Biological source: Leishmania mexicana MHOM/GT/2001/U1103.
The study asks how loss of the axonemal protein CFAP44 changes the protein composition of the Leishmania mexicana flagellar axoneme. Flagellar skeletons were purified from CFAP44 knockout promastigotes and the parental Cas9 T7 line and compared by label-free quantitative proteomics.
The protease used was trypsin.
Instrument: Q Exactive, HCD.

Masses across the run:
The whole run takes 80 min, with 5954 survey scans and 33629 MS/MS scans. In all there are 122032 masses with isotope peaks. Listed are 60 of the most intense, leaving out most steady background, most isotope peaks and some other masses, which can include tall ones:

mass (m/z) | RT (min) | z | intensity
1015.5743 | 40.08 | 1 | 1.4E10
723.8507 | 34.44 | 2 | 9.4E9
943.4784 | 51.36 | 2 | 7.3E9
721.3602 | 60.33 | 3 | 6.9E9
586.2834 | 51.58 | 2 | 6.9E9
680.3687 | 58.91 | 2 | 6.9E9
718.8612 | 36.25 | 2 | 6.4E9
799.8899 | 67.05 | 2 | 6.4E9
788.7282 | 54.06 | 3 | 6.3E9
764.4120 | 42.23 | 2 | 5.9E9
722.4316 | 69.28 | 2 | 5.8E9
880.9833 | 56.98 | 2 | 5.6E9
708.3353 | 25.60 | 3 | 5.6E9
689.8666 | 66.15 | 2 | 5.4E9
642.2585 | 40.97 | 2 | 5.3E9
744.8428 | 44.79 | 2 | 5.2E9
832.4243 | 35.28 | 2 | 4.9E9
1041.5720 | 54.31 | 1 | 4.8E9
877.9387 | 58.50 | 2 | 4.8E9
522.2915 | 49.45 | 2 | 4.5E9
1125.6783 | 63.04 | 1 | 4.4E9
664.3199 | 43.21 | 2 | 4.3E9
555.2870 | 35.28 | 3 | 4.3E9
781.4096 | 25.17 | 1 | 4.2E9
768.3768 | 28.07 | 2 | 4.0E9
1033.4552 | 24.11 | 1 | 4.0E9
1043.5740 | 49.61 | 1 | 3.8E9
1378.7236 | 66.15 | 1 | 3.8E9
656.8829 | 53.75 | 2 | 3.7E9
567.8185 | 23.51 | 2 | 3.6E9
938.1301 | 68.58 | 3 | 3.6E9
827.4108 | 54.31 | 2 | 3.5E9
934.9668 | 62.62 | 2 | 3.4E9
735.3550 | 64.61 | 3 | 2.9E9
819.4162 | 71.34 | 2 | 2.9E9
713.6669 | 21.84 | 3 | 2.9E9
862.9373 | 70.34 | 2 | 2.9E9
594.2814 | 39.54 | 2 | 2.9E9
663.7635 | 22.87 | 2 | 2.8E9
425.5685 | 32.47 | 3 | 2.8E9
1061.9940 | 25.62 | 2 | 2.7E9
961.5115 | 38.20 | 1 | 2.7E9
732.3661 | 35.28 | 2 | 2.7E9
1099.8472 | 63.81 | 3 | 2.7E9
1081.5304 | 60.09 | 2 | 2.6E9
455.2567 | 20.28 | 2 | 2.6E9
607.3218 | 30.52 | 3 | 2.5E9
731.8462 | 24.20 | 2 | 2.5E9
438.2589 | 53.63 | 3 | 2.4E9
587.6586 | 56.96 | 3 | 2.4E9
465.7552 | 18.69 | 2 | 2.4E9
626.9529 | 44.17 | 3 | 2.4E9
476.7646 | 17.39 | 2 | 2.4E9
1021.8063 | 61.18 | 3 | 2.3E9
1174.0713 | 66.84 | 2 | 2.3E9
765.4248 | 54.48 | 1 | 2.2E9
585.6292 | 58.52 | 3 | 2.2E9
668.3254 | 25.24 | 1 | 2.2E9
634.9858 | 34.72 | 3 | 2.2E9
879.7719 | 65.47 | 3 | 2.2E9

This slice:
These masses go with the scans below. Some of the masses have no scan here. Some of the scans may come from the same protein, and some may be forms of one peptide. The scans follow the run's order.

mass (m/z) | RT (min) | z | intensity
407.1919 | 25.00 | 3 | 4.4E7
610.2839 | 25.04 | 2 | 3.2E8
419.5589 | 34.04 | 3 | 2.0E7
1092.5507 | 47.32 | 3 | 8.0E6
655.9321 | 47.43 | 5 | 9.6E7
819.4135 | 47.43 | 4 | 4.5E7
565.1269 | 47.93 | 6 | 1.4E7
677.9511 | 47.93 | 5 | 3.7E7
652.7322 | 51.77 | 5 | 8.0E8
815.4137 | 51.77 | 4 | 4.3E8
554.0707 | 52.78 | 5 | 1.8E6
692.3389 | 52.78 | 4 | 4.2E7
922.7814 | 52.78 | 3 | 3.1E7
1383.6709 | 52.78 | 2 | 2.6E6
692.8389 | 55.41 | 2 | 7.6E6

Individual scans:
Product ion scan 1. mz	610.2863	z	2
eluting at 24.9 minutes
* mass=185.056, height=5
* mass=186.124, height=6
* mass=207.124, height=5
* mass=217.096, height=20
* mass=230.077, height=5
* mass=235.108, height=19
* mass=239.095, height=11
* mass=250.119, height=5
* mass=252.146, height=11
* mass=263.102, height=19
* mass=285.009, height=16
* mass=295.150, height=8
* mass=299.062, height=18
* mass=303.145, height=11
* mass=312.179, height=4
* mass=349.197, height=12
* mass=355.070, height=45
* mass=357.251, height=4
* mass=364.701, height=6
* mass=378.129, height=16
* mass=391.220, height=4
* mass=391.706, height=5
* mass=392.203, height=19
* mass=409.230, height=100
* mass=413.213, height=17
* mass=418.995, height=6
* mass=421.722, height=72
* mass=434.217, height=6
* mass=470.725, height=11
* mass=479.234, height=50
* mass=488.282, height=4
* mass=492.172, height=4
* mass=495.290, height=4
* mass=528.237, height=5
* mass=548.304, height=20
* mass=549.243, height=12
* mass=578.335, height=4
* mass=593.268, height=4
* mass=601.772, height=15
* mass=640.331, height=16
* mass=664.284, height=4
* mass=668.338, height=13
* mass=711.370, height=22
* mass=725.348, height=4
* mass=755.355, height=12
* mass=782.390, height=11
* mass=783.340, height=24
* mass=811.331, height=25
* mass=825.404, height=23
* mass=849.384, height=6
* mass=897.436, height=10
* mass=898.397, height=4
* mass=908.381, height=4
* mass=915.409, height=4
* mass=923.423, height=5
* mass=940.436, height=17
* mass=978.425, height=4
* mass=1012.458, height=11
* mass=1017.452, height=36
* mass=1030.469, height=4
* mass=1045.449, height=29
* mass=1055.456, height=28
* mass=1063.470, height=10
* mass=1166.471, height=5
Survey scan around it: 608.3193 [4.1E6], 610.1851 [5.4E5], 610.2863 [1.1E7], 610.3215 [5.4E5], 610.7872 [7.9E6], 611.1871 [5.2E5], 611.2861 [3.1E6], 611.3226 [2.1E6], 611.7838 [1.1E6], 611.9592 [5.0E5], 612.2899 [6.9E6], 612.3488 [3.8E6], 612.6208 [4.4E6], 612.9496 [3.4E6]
Annotated peaks: 312.18 [y(2) +HR]; 409.23 [y(3) +P]; 364.70 [y(5)^2 +YR]; 421.72 [y(6)^2 +N]; 479.23 [y(7)^2 +D]; 263.10 [b(2) +FD]; 378.13 [b(3) +D]; 492.17 [b(4) +N]; 811.33 [b(6) +YR]; 908.38 [b(7) +P]; 1045.45 [b(8) +H]; 295.15 [y(2)-NH3]; 391.22 [y(3)-H2O]; 392.20 [y(3)-NH3]; 548.30 [y(4)-NH3]; 711.37 [y(5)-NH3]; 825.40 [y(6)-NH3]; 413.21 [y(6)-NH3^2]; 940.44 [y(7)-NH3]; 470.73 [y(7)-NH3^2]; 1055.46 [y(8)-NH3]; 528.24 [y(8)-NH3^2]; 235.11 [a(2)]; 783.34 [a(6)]; 1017.45 [a(8)]; 601.77 [prec-NH3^2]; 230.08 [internal-DN]; 434.22 [internal-NYR]; 549.24 [internal-DNYR]
Candidate sequences:
1) FDDNYRPHR, probability 99%

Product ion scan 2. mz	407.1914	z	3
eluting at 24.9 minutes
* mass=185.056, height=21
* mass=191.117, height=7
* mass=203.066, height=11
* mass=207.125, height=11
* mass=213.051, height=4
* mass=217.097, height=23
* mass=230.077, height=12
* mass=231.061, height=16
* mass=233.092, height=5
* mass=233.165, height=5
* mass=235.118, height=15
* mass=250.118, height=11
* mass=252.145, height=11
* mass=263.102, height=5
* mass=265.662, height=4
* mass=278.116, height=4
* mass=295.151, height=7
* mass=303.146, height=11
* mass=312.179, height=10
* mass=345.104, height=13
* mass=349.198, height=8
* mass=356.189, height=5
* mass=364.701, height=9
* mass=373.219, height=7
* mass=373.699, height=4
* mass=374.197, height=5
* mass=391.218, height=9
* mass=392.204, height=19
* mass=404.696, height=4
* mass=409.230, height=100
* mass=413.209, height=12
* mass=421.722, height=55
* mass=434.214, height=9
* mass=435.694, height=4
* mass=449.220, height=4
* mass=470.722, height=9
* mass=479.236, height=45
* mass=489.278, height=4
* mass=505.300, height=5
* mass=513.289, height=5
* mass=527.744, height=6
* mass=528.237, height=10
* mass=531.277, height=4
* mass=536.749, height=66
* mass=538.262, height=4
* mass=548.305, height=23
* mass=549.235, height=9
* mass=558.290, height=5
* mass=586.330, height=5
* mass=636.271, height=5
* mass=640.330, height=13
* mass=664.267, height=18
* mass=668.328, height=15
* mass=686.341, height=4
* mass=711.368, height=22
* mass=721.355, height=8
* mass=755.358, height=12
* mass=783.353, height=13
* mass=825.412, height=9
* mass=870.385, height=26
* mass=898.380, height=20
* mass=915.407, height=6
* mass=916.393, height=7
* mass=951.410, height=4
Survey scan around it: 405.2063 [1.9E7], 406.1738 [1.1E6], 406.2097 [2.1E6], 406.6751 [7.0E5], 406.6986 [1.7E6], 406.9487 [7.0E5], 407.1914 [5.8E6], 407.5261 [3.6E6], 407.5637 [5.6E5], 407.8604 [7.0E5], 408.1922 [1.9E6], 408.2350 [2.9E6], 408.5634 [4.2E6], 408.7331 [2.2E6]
Same neutral mass as scan 1, in a different charge state and at about the same time. The peaks in common include that scan's b(2), y(2), y(3), y(5)^2, y(6)^2 and y(7)^2.
Annotated peaks: 312.18 [y(2) +HR]; 409.23 [y(3) +P]; 364.70 [y(5)^2 +YR]; 421.72 [y(6)^2 +N]; 479.24 [y(7)^2 +D]; 536.75 [y(8)^2 +D]; 263.10 [b(2) +FD]; 295.15 [y(2)-NH3]; 391.22 [y(3)-H2O]; 392.20 [y(3)-NH3]; 548.31 [y(4)-NH3]; 711.37 [y(5)-NH3]; 356.19 [y(5)-NH3^2]; 825.41 [y(6)-NH3]; 413.21 [y(6)-NH3^2]; 470.72 [y(7)-NH3^2]; 527.74 [y(8)-H2O^2]; 528.24 [y(8)-NH3^2]; 203.07 [internal-DD-CO]; 207.13 [internal-PH-CO]; 230.08 [internal-DN]; 231.06 [internal-DD]; 235.12 [internal-PH]; 345.10 [internal-DDN]; 434.21 [internal-NYR]
Candidate sequences:
1) FDDNYRPHR, probability 99%

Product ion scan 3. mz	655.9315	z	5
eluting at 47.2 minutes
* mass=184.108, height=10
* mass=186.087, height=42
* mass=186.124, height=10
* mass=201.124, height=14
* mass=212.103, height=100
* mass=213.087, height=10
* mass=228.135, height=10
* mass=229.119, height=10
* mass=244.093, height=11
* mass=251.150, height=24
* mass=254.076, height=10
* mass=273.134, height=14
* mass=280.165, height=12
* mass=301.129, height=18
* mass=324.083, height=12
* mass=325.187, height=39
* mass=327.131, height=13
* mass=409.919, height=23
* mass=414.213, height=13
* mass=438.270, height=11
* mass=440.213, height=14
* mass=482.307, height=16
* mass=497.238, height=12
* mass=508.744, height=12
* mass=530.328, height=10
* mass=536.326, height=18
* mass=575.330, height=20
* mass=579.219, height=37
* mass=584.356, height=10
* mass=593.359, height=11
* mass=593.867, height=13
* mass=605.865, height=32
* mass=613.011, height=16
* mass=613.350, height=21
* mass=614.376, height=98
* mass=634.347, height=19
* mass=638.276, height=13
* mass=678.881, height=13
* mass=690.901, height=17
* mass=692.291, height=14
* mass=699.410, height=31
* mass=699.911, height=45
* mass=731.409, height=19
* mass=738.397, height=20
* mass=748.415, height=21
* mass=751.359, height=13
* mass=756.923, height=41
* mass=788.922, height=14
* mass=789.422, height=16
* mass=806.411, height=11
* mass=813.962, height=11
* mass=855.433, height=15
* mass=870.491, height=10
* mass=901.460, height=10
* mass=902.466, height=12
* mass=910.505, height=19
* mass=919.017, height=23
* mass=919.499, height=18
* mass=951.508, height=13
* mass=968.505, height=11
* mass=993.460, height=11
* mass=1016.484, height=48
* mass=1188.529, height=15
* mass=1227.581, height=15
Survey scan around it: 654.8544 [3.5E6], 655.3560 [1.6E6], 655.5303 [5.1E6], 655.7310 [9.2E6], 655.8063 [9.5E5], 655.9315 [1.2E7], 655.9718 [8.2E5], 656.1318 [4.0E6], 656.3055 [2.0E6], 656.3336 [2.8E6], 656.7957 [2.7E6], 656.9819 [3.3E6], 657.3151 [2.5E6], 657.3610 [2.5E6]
Annotated peaks: 482.31 [y(4)]; 530.33 [y(9)^2]; 614.38 [y(11)^2 +PA]; 409.92 [y(11)^3]; 731.41 [y(13)^2 +SM[Oxidation]]; 788.92 [y(14)^2 +D]; 634.35 [y(17)^3 +PNI]; 902.47 [y(23)^3]; 186.09 [b(2) +NA]; 605.87 [y(11)-NH3^2]; 699.41 [y(13)-CH4SO^2]; 756.92 [y(14)-CH4SO^2]; 244.09 [internal-AGD]; 325.19 [internal-PNI]; 327.13 [internal-DPN]; 414.21 [internal-LHY]; 438.27 [internal-PNIL]; 440.21 [internal-DPNI]; 575.33 [internal-PNILH]; 579.22 [internal-HYYD]; 738.40 [internal-PNILHY]; 699.91 [y(13)-CH4SO^2 iso1]; 789.42 [y(14)^2 iso1]
Candidate sequences:
1) NAGDPNILHYYDPNIDSM[Oxidation]PAAPPRRPIPR via the M+2 peak, probability 40%
2) NAGDPNILHYYDPN[Deamidated]IDSM[Oxidation]PAAPPRRPIPR via the M+1 peak, probability 40%
3) another sequence or form, probability 20%

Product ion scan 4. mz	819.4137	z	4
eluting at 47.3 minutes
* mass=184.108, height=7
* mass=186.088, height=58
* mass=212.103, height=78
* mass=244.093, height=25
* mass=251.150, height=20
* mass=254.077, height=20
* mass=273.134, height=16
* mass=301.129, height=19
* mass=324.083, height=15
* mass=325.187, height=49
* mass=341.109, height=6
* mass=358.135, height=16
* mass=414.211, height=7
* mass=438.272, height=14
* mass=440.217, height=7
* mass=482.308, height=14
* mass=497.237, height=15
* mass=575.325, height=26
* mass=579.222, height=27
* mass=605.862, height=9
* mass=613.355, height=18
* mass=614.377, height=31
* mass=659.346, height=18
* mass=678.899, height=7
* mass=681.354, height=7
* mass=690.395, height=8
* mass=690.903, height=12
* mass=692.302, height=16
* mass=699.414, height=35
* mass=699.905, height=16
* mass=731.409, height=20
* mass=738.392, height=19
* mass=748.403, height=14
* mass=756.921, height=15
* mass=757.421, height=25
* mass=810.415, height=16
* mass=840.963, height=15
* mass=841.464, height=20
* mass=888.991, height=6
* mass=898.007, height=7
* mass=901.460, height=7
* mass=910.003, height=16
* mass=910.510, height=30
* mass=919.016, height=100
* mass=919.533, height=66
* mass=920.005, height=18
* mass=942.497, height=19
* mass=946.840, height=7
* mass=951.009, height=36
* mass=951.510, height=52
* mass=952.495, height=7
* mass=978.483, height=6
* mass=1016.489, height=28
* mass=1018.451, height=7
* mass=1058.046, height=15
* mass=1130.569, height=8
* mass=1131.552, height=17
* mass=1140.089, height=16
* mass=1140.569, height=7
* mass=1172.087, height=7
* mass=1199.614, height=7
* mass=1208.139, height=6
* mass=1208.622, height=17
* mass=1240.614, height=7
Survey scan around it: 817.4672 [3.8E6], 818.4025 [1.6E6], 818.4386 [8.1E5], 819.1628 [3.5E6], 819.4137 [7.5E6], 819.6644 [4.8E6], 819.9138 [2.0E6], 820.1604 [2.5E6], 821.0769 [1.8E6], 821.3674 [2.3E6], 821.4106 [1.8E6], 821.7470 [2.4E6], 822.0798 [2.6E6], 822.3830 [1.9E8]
Annotated peaks: 482.31 [y(4)]; 614.38 [y(11)^2]; 731.41 [y(13)^2 +SM[Oxidation]]; 951.01 [y(17)^2]; 186.09 [b(2) +NA]; 358.14 [b(4) +GD]; 605.86 [y(11)-NH3^2]; 699.41 [y(13)-CH4SO^2]; 919.02 [y(17)-CH4SO^2]; 942.50 [y(17)-NH3^2]; 341.11 [b(4)-NH3]; 951.51 [y(17)^2 iso1]
Candidate sequences:
1) NAGDPNILHYYDPNIDSM[Oxidation]PAAPPRRPIPR via the M+1 peak, probability 40%
2) NAGDPNILHYYDPN[Deamidated]IDSM[Oxidation]PAAPPRRPIPR, probability 20%
3) another sequence or form, probability 40%

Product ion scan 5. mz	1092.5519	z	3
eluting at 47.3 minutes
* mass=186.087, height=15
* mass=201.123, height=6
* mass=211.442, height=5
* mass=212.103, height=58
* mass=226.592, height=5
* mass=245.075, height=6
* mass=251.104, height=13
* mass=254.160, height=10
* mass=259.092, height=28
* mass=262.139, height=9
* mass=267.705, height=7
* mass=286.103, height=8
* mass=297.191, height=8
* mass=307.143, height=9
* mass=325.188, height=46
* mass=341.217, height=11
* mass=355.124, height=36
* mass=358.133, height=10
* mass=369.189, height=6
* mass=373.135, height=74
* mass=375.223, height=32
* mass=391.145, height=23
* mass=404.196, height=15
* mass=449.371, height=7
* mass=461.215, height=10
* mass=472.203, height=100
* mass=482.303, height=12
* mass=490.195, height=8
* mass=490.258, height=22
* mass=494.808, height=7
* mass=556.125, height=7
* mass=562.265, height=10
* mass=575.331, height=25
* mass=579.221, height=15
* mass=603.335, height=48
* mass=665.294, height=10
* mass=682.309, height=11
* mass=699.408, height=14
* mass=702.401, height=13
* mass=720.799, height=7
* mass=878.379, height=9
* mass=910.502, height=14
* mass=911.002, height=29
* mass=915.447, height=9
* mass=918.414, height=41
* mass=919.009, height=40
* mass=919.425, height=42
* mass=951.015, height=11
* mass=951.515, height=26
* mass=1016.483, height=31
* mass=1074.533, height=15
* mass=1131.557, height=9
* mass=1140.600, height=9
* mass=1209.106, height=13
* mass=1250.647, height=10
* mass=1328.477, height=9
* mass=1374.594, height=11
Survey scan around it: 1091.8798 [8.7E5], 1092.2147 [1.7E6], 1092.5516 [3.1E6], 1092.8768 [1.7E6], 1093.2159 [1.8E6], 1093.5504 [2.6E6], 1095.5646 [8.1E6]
Annotated peaks: 482.30 [y(4)]; 494.81 [y(8)^2]; 951.02 [y(17)^2]; 186.09 [b(2) +NA]; 358.13 [b(4) +GD]; 682.31 [b(7) +PNI]; 254.16 [y(2)-H2O]; 919.01 [y(17)-CH4SO^2]; 665.29 [b(7)-NH3]; 951.52 [y(17)^2 iso1]
Candidate sequences:
1) NAGDPNILHYYDPNIDSM[Oxidation]PAAPPRRPIPR via the M+2 peak, probability 60%
2) another sequence or form, probability 40%

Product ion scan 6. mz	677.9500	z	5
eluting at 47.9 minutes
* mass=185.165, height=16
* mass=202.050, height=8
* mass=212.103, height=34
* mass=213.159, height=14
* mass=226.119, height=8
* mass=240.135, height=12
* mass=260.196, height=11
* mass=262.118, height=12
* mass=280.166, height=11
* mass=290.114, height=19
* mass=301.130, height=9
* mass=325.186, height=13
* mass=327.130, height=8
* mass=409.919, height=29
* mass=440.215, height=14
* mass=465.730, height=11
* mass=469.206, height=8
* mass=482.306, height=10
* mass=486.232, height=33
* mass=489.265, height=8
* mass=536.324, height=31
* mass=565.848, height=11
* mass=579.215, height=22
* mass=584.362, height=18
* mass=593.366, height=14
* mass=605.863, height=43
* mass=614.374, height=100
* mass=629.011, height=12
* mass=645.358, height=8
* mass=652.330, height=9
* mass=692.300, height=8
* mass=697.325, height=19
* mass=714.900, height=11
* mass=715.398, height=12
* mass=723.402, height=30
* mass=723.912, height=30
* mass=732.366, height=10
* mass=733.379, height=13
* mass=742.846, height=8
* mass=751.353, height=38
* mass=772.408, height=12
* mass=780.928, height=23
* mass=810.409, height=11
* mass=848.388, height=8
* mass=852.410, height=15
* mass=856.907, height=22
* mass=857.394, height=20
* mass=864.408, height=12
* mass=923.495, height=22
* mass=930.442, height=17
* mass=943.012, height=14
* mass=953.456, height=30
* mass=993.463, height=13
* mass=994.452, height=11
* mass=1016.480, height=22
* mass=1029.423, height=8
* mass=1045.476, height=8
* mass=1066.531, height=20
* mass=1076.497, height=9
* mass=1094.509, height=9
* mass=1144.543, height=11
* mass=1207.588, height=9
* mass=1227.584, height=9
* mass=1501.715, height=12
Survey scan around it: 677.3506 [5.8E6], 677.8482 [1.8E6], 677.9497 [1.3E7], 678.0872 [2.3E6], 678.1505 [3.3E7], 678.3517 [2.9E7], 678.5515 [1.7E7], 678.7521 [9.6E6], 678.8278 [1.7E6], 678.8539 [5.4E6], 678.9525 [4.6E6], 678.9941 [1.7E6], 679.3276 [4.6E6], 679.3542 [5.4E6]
Annotated peaks: 482.31 [y(4)]; 565.85 [y(10)^2]; 614.37 [y(11)^2 +P]; 409.92 [y(11)^3]; 723.40 [y(13)^2 +SM]; 780.93 [y(14)^2 +D]; 943.01 [y(17)^2 +PNI]; 629.01 [y(17)^3]; 652.33 [y(29)^5]; 486.23 [b(5)]; 697.33 [b(7) +PN]; 810.41 [b(8) +I]; 923.50 [b(9) +L]; 1501.72 [b(13)]; 751.35 [b(13)^2]; 856.91 [b(15)^2 +PN]; 605.86 [y(11)-NH3^2]; 714.90 [y(13)-NH3^2]; 772.41 [y(14)-NH3^2]; 226.12 [b(2)-NH3]; 469.21 [b(5)-NH3]; 742.85 [b(13)-NH3^2]; 848.39 [b(15)-NH3^2]; 212.10 [internal-PN]; 240.14 [internal-PAA]; 301.13 [internal-HY]; 325.19 [internal-PNI]; 327.13 [internal-DPN]; 440.22 [internal-DPNI]; 579.22 [internal-HYYD]; 715.40 [y(13)-NH3^2 iso1]
Candidate sequences:
1) KNAGDPNILHYYDPNIDSMPAAPPRRPIPR, probability 90%

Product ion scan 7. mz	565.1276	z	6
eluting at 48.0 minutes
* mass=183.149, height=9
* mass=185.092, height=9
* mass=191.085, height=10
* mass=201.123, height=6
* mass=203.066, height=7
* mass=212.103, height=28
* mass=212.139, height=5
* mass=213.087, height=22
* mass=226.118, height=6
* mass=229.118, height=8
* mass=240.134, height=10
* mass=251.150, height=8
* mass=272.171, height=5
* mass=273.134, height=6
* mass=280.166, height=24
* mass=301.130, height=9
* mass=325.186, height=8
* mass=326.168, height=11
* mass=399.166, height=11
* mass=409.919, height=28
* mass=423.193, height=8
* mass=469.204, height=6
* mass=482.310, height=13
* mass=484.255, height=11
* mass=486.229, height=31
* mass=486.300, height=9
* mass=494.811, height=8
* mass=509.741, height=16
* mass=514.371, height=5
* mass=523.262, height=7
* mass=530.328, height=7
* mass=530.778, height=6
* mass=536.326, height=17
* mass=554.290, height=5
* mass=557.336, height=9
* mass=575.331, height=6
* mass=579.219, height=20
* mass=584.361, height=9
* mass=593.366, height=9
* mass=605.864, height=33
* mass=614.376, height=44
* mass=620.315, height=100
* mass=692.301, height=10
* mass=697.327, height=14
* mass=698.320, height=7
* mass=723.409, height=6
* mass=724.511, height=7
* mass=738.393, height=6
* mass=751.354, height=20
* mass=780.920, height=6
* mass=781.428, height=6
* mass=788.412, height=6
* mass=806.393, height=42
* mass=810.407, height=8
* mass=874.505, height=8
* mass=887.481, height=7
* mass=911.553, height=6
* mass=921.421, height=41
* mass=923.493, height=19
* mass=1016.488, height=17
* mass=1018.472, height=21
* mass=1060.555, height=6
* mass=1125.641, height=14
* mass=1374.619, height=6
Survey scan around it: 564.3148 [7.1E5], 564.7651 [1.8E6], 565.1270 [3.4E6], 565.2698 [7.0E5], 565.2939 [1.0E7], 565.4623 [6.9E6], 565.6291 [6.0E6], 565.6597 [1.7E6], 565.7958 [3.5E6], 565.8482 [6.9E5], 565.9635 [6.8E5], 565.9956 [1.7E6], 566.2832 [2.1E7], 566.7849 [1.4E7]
The same neutral mass as scan 6, at another charge and at about the same time. The peaks in common include scan 6's b(8), b(9), b(13)^2, y(4), y(11)^2, y(11)^3, y(13)^2 and y(14)^2.
Annotated peaks: 272.17 [y(2) +PR]; 482.31 [y(4) +PI]; 494.81 [y(8)^2]; 530.33 [y(9)^2 +A]; 614.38 [y(11)^2 +PA]; 409.92 [y(11)^3]; 723.41 [y(13)^2 +SM]; 780.92 [y(14)^2 +D]; 486.23 [b(5)]; 697.33 [b(7) +PN]; 810.41 [b(8) +I]; 923.49 [b(9) +L]; 1060.56 [b(10) +H]; 530.78 [b(10)^2]; 751.35 [b(13)^2 +YYD]; 486.30 [y(8)-NH3^2]; 557.34 [y(10)-NH3^2]; 605.86 [y(11)-NH3^2]; 226.12 [b(2)-NH3]; 469.20 [b(5)-NH3]; 240.13 [internal-PAA]; 325.19 [internal-PNI]; 575.33 [internal-PNILH]; 579.22 [internal-HYYD]; 738.39 [internal-PNILHY]; 781.43 [y(14)^2 iso1]
Candidate sequences:
1) KNAGDPNILHYYDPNIDSMPAAPPRRPIPR, probability 90%

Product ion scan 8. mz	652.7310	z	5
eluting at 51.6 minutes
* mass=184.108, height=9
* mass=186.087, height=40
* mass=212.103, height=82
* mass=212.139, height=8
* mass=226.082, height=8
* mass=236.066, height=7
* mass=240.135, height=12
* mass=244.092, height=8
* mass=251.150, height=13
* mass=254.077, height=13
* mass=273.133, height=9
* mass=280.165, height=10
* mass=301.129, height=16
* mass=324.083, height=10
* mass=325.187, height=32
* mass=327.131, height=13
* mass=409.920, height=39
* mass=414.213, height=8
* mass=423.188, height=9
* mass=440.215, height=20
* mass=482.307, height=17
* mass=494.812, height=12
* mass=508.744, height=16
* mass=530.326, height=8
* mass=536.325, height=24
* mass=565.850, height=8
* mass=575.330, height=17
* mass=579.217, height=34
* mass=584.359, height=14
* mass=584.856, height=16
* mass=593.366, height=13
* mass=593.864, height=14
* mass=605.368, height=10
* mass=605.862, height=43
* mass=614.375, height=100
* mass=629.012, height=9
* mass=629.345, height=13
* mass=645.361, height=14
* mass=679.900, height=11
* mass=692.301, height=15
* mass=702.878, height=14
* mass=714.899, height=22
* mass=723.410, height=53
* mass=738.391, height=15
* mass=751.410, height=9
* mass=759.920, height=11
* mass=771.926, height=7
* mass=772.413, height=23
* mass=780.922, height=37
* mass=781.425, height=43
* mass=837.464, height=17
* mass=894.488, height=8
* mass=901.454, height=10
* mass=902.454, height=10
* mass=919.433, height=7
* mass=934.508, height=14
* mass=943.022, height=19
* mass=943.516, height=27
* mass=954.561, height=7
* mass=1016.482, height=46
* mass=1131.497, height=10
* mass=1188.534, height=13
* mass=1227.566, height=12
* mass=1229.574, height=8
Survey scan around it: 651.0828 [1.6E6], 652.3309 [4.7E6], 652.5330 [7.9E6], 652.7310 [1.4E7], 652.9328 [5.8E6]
Annotated peaks: 482.31 [y(4)]; 494.81 [y(8)^2]; 530.33 [y(9)^2 +A]; 565.85 [y(10)^2 +A]; 614.38 [y(11)^2 +P]; 409.92 [y(11)^3]; 679.90 [y(12)^2 +M]; 723.41 [y(13)^2 +S]; 780.92 [y(14)^2 +D]; 837.46 [y(15)^2 +I]; 894.49 [y(16)^2 +N]; 943.02 [y(17)^2 +P]; 629.01 [y(17)^3]; 186.09 [b(2) +NA]; 605.86 [y(11)-NH3^2]; 714.90 [y(13)-NH3^2]; 771.93 [y(14)-H2O^2]; 772.41 [y(14)-NH3^2]; 934.51 [y(17)-NH3^2]; 226.08 [b(3)-NH3]; 184.11 [internal-PN-CO]; 212.10 [internal-PN]; 240.14 [internal-PAA]; 244.09 [internal-AGD]; 251.15 [internal-LH]; 273.13 [internal-HY-CO]; 301.13 [internal-HY]; 325.19 [internal-PNI]; 327.13 [internal-DPN]; 414.21 [internal-LHY]; 440.22 [internal-DPNI]; 575.33 [internal-PNILH]; 579.22 [internal-HYYD]; 738.39 [internal-PNILHY]; 629.35 [y(17)^3 iso1]; 781.43 [y(14)^2 iso1]; 943.52 [y(17)^2 iso1]
Candidate sequences:
1) NAGDPNILHYYDPNIDSMPAAPPRRPIPR via the M+2 peak, probability 40%
2) N[Deamidated]AGDPNILHYYDPNIDSMPAAPPRRPIPR via the M+1 peak, probability 25%
3) NAGDPN[Deamidated]ILHYYDPNIDSMPAAPPRRPIPR via the M+1 peak, probability 20%
4) another sequence or form, probability 15%

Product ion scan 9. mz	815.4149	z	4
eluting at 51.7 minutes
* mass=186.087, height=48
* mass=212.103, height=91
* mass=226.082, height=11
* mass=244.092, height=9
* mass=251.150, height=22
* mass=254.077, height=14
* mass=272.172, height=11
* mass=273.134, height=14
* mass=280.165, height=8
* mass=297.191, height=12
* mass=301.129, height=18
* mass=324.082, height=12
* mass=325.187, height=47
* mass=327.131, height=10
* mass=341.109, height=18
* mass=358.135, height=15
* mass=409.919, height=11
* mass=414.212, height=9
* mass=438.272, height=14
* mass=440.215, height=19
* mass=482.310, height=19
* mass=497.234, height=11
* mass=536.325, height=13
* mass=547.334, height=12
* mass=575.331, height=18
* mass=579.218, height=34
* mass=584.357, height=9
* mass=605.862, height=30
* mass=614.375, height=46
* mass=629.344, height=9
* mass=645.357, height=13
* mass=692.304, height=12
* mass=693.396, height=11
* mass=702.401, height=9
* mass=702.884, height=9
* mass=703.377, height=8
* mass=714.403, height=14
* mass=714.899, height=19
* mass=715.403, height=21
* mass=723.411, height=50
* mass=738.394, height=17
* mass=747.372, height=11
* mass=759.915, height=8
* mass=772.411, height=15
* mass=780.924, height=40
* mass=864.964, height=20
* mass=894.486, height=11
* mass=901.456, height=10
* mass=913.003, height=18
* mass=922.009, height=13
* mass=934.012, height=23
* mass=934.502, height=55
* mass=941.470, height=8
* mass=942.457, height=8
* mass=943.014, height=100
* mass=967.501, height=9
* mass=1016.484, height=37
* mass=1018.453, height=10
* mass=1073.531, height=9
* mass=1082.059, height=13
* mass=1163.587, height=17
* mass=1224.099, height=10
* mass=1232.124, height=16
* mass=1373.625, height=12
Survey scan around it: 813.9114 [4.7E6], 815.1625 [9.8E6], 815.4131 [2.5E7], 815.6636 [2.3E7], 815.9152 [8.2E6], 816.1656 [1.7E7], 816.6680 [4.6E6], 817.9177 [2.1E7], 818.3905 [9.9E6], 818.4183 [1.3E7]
Annotated peaks: 272.17 [y(2) +PR]; 482.31 [y(4) +PI]; 614.38 [y(11)^2]; 409.92 [y(11)^3]; 723.41 [y(13)^2 +SM]; 780.92 [y(14)^2 +D]; 894.49 [y(16)^2 +NI]; 943.01 [y(17)^2 +P]; 1082.06 [y(19)^2 +YD]; 1163.59 [y(20)^2 +Y]; 1232.12 [y(21)^2 +H]; 967.50 [y(25)^3]; 186.09 [b(2) +NA]; 358.14 [b(4) +GD]; 605.86 [y(11)-NH3^2]; 714.40 [y(13)-H2O^2]; 714.90 [y(13)-NH3^2]; 772.41 [y(14)-NH3^2]; 934.01 [y(17)-H2O^2]; 934.50 [y(17)-NH3^2]; 226.08 [b(3)-NH3]; 341.11 [b(4)-NH3]; 212.10 [internal-PN]; 244.09 [internal-AGD]; 251.15 [internal-LH]; 273.13 [internal-HY-CO]; 301.13 [internal-HY]; 325.19 [internal-PNI]; 327.13 [internal-YY]; 414.21 [internal-LHY]; 438.27 [internal-PNIL]; 440.22 [internal-DPNI]; 575.33 [internal-PNILH]; 579.22 [internal-HYYD]; 738.39 [internal-PNILHY]; 715.40 [y(13)-NH3^2 iso1]
Candidate sequences:
1) NAGDPNILHYYDPNIDSMPAAPPRRPIPR via the M+1 peak, probability 90%

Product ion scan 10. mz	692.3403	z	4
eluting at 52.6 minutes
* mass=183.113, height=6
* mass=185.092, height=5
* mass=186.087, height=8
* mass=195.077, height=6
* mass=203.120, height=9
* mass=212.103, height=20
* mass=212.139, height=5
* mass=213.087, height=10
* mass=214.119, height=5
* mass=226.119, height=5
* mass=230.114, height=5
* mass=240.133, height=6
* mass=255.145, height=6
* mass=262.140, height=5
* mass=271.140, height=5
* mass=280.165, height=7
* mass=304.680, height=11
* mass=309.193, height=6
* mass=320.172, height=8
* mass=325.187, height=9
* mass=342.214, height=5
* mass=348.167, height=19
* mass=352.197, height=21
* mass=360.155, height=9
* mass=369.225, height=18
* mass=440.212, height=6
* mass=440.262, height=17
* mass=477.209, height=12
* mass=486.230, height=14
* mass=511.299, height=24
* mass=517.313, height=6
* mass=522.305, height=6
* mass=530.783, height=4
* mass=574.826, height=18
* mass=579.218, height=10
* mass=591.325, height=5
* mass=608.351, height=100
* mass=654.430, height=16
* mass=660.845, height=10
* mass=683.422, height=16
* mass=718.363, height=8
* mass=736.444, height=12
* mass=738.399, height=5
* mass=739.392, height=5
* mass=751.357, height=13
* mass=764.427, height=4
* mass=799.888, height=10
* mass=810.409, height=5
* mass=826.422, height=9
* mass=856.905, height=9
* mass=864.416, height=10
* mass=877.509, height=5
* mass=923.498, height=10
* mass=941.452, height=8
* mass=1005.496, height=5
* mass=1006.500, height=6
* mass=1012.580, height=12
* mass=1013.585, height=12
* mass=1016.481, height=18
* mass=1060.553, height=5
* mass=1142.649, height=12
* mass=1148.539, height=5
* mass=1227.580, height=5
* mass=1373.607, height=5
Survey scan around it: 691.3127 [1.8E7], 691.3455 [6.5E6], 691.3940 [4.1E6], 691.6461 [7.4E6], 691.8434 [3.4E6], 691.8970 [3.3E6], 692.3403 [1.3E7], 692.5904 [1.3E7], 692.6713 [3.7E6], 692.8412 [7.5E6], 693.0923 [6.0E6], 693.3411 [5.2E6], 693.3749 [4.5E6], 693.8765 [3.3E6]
Relative to scan 6, the neutral mass is about 619.38 Da lighter. Recurring here: that scan's b(5), b(8), b(9), b(13)^2 and b(15)^2. Moved by the same mass, divided by the ion's charge: that scan's y(11)^2 to 304.68 (y(6)^2 here).
Annotated peaks: 369.23 [y(3) +PPR]; 440.26 [y(4) +A]; 511.30 [y(5) +A]; 608.35 [y(6) +P]; 304.68 [y(6)^2]; 739.39 [y(7) +M]; 826.42 [y(8) +S]; 941.45 [y(9) +D]; 486.23 [b(5)]; 810.41 [b(8) +PNI]; 923.50 [b(9) +L]; 1060.55 [b(10) +H]; 530.78 [b(10)^2]; 751.36 [b(13)^2 +YYD]; 799.89 [b(14)^2 +P]; 856.91 [b(15)^2 +N]; 255.15 [y(2)-NH3]; 352.20 [y(3)-NH3]; 591.33 [y(6)-NH3]; 226.12 [b(2)-NH3]; 185.09 [internal-DP-CO]; 186.09 [internal-NA]; 212.10 [internal-PN]; 213.09 [internal-DP]; 240.13 [internal-PAA]; 325.19 [internal-PNI]; 440.21 [internal-DPNI]; 579.22 [internal-HYYD]; 738.40 [internal-PNILHY]
Candidate sequences:
1) KNAGDPNILHYYDPNIDSMPAAPPR, probability 99%

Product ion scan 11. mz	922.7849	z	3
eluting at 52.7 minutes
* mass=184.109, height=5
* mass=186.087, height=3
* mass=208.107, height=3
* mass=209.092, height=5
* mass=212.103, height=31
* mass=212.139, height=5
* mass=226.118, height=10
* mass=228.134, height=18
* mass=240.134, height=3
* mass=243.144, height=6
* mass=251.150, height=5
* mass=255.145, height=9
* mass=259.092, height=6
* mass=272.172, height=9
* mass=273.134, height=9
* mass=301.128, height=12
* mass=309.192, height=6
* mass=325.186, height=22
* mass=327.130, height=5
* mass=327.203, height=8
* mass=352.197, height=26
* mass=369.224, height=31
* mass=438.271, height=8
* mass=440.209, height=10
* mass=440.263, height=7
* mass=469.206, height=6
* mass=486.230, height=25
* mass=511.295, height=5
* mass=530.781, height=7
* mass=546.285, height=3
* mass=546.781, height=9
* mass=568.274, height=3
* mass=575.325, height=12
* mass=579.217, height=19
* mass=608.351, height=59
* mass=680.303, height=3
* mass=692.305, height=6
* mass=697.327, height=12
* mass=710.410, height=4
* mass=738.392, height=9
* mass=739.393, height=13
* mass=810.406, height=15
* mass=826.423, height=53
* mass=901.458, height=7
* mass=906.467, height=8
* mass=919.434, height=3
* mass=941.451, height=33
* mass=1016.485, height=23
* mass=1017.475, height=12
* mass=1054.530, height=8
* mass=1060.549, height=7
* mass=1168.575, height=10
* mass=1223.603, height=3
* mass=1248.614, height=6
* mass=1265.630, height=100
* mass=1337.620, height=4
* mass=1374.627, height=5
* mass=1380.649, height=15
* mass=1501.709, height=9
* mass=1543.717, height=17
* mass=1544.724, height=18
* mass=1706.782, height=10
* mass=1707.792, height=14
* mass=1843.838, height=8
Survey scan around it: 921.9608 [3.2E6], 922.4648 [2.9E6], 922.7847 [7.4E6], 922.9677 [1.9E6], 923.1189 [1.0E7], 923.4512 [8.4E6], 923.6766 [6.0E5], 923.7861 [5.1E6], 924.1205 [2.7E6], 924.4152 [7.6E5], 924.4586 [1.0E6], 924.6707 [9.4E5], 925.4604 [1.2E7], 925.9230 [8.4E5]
The same neutral mass as scan 10, in a different charge state and at about the same time. Recurring here: scan 10's b(10)^2, y(3), y(4), y(5), y(6), y(7), y(8) and y(9).
Annotated peaks: 272.17 [y(2) +PR]; 369.22 [y(3) +P]; 440.26 [y(4) +A]; 511.30 [y(5) +A]; 608.35 [y(6) +P]; 739.39 [y(7) +M]; 826.42 [y(8) +S]; 941.45 [y(9) +D]; 1054.53 [y(10) +I]; 1168.58 [y(11) +N]; 1265.63 [y(12) +P]; 1380.65 [y(13) +D]; 1543.72 [y(14) +Y]; 1706.78 [y(15) +Y]; 1843.84 [y(16) +H]; 243.14 [b(2) +KN]; 486.23 [b(5) +AGD]; 697.33 [b(7) +PN]; 810.41 [b(8) +I]; 1060.55 [b(10) +LH]; 530.78 [b(10)^2]; 1223.60 [b(11) +Y]; 1501.71 [b(13) +YD]; 255.15 [y(2)-NH3]; 352.20 [y(3)-NH3]; 1248.61 [y(12)-NH3]; 226.12 [b(2)-NH3]; 469.21 [b(5)-NH3]; 680.30 [b(7)-NH3]; 906.47 [b(9)-NH3]; 184.11 [internal-PN-CO]; 186.09 [internal-NA]; 212.10 [internal-PN]; 228.13 [internal-NI]; 240.13 [internal-PAA]; 251.15 [internal-LH]; 273.13 [internal-HY-CO]; 301.13 [internal-HY]; 325.19 [internal-PNI]; 327.13 [internal-DPN]; 438.27 [internal-PNIL]; 575.33 [internal-PNILH]; 579.22 [internal-HYYD]; 738.39 [internal-PNILHY]; 1544.72 [y(14) iso1]; 1707.79 [y(15) iso1]
Candidate sequences:
1) KNAGDPNILHYYDPNIDSMPAAPPR, probability 99%

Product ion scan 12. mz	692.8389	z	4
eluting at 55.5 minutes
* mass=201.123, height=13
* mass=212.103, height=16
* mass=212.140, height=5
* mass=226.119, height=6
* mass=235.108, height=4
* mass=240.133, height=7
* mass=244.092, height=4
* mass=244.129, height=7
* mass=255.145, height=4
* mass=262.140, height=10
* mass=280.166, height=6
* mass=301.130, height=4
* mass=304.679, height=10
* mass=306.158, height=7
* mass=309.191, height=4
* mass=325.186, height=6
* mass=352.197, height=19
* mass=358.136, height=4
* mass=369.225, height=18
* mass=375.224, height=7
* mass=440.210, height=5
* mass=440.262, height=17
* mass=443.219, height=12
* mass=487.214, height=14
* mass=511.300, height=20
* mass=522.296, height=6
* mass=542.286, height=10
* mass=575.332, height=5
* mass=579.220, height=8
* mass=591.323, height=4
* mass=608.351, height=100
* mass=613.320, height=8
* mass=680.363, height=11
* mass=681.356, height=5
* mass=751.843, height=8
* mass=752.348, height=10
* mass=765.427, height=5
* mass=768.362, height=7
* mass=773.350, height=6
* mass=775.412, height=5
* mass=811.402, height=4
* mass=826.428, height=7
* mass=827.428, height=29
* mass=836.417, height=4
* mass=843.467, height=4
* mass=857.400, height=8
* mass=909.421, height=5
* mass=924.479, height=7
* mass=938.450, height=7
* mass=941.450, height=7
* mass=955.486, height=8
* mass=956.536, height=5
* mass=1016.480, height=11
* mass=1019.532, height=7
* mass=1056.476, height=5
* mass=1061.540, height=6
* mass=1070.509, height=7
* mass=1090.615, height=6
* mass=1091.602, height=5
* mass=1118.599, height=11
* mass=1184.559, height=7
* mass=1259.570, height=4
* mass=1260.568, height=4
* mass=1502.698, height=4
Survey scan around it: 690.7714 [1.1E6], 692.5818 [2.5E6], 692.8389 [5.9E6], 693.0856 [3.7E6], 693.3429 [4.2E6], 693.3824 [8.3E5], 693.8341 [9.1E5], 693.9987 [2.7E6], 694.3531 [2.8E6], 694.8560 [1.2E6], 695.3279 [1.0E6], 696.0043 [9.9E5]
Annotated peaks: 369.23 [y(3) +PPR]; 440.26 [y(4) +A]; 511.30 [y(5) +A]; 608.35 [y(6) +P]; 304.68 [y(6)^2]; 826.43 [y(8) +SM]; 941.45 [y(9) +D]; 244.13 [b(2) +KN[Deamidated]]; 487.21 [b(5) +AGD]; 811.40 [b(8) +PNI]; 924.48 [b(9) +L]; 1061.54 [b(10) +H]; 1502.70 [b(13) +YYD]; 751.84 [b(13)^2]; 857.40 [b(15)^2 +PN]; 255.15 [y(2)-NH3]; 352.20 [y(3)-NH3]; 591.32 [y(6)-NH3]; 226.12 [b(2)-H2O]; 235.11 [b(5)-H2O^2]; 212.10 [internal-PN]; 240.13 [internal-PAA]; 244.09 [internal-N[Deamidated]AG]; 301.13 [internal-HY]; 325.19 [internal-PNI]; 575.33 [internal-PNILH]; 579.22 [internal-HYYD]; 752.35 [b(13)^2 iso1]; 827.43 [y(8) iso1]
Candidate sequences:
1) KN[Deamidated]AGDPNILHYYDPNIDSMPAAPPR via the M+1 peak, probability 90%

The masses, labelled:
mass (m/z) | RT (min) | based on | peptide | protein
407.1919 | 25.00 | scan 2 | FDDNYRPHR | Flagellum targeting protein kharon1 (E9AU20)
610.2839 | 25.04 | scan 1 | FDDNYRPHR | Flagellum targeting protein kharon1 (E9AU20)
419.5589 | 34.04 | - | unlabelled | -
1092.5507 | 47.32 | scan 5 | NAGDPNILHYYDPNIDSM[Oxidation]PAAPPRRPIPR via the M+2 peak (uncertain) | Flagellum targeting protein kharon1 (E9AU20), if the peptide is right
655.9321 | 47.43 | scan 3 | NAGDPNILHYYDPNIDSM[Oxidation]PAAPPRRPIPR via the M+2 peak (only a guess) | Flagellum targeting protein kharon1 (E9AU20), if the peptide is right
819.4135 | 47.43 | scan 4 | NAGDPNILHYYDPNIDSM[Oxidation]PAAPPRRPIPR via the M+1 peak (only a guess) | Flagellum targeting protein kharon1 (E9AU20), if the peptide is right
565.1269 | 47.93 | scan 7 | KNAGDPNILHYYDPNIDSMPAAPPRRPIPR | Flagellum targeting protein kharon1 (E9AU20)
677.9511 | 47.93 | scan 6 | KNAGDPNILHYYDPNIDSMPAAPPRRPIPR | Flagellum targeting protein kharon1 (E9AU20)
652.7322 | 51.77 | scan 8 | NAGDPNILHYYDPNIDSMPAAPPRRPIPR via the M+2 peak (uncertain) | Flagellum targeting protein kharon1 (E9AU20)
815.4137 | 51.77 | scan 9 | NAGDPNILHYYDPNIDSMPAAPPRRPIPR via the M+1 peak | Flagellum targeting protein kharon1 (E9AU20)
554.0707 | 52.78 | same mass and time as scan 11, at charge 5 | KNAGDPNILHYYDPNIDSMPAAPPR | Flagellum targeting protein kharon1 (E9AU20)
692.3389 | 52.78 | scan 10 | KNAGDPNILHYYDPNIDSMPAAPPR | Flagellum targeting protein kharon1 (E9AU20)
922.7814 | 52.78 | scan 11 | KNAGDPNILHYYDPNIDSMPAAPPR | Flagellum targeting protein kharon1 (E9AU20)
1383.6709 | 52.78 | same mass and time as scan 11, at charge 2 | KNAGDPNILHYYDPNIDSMPAAPPR | Flagellum targeting protein kharon1 (E9AU20)
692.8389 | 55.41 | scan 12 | KN[Deamidated]AGDPNILHYYDPNIDSMPAAPPR via the M+1 peak | Flagellum targeting protein kharon1 (E9AU20)

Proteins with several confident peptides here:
- Scans 1, 2, 6, 7, 8, 9, 10, 11 and 12: 4 peptides of Flagellum targeting protein kharon1 (LMXM_36_5850, E9AU20). These scans cover residues 444-452 and 457-486 of its 520 residues. Scans 3, 4 and 5 may belong here too.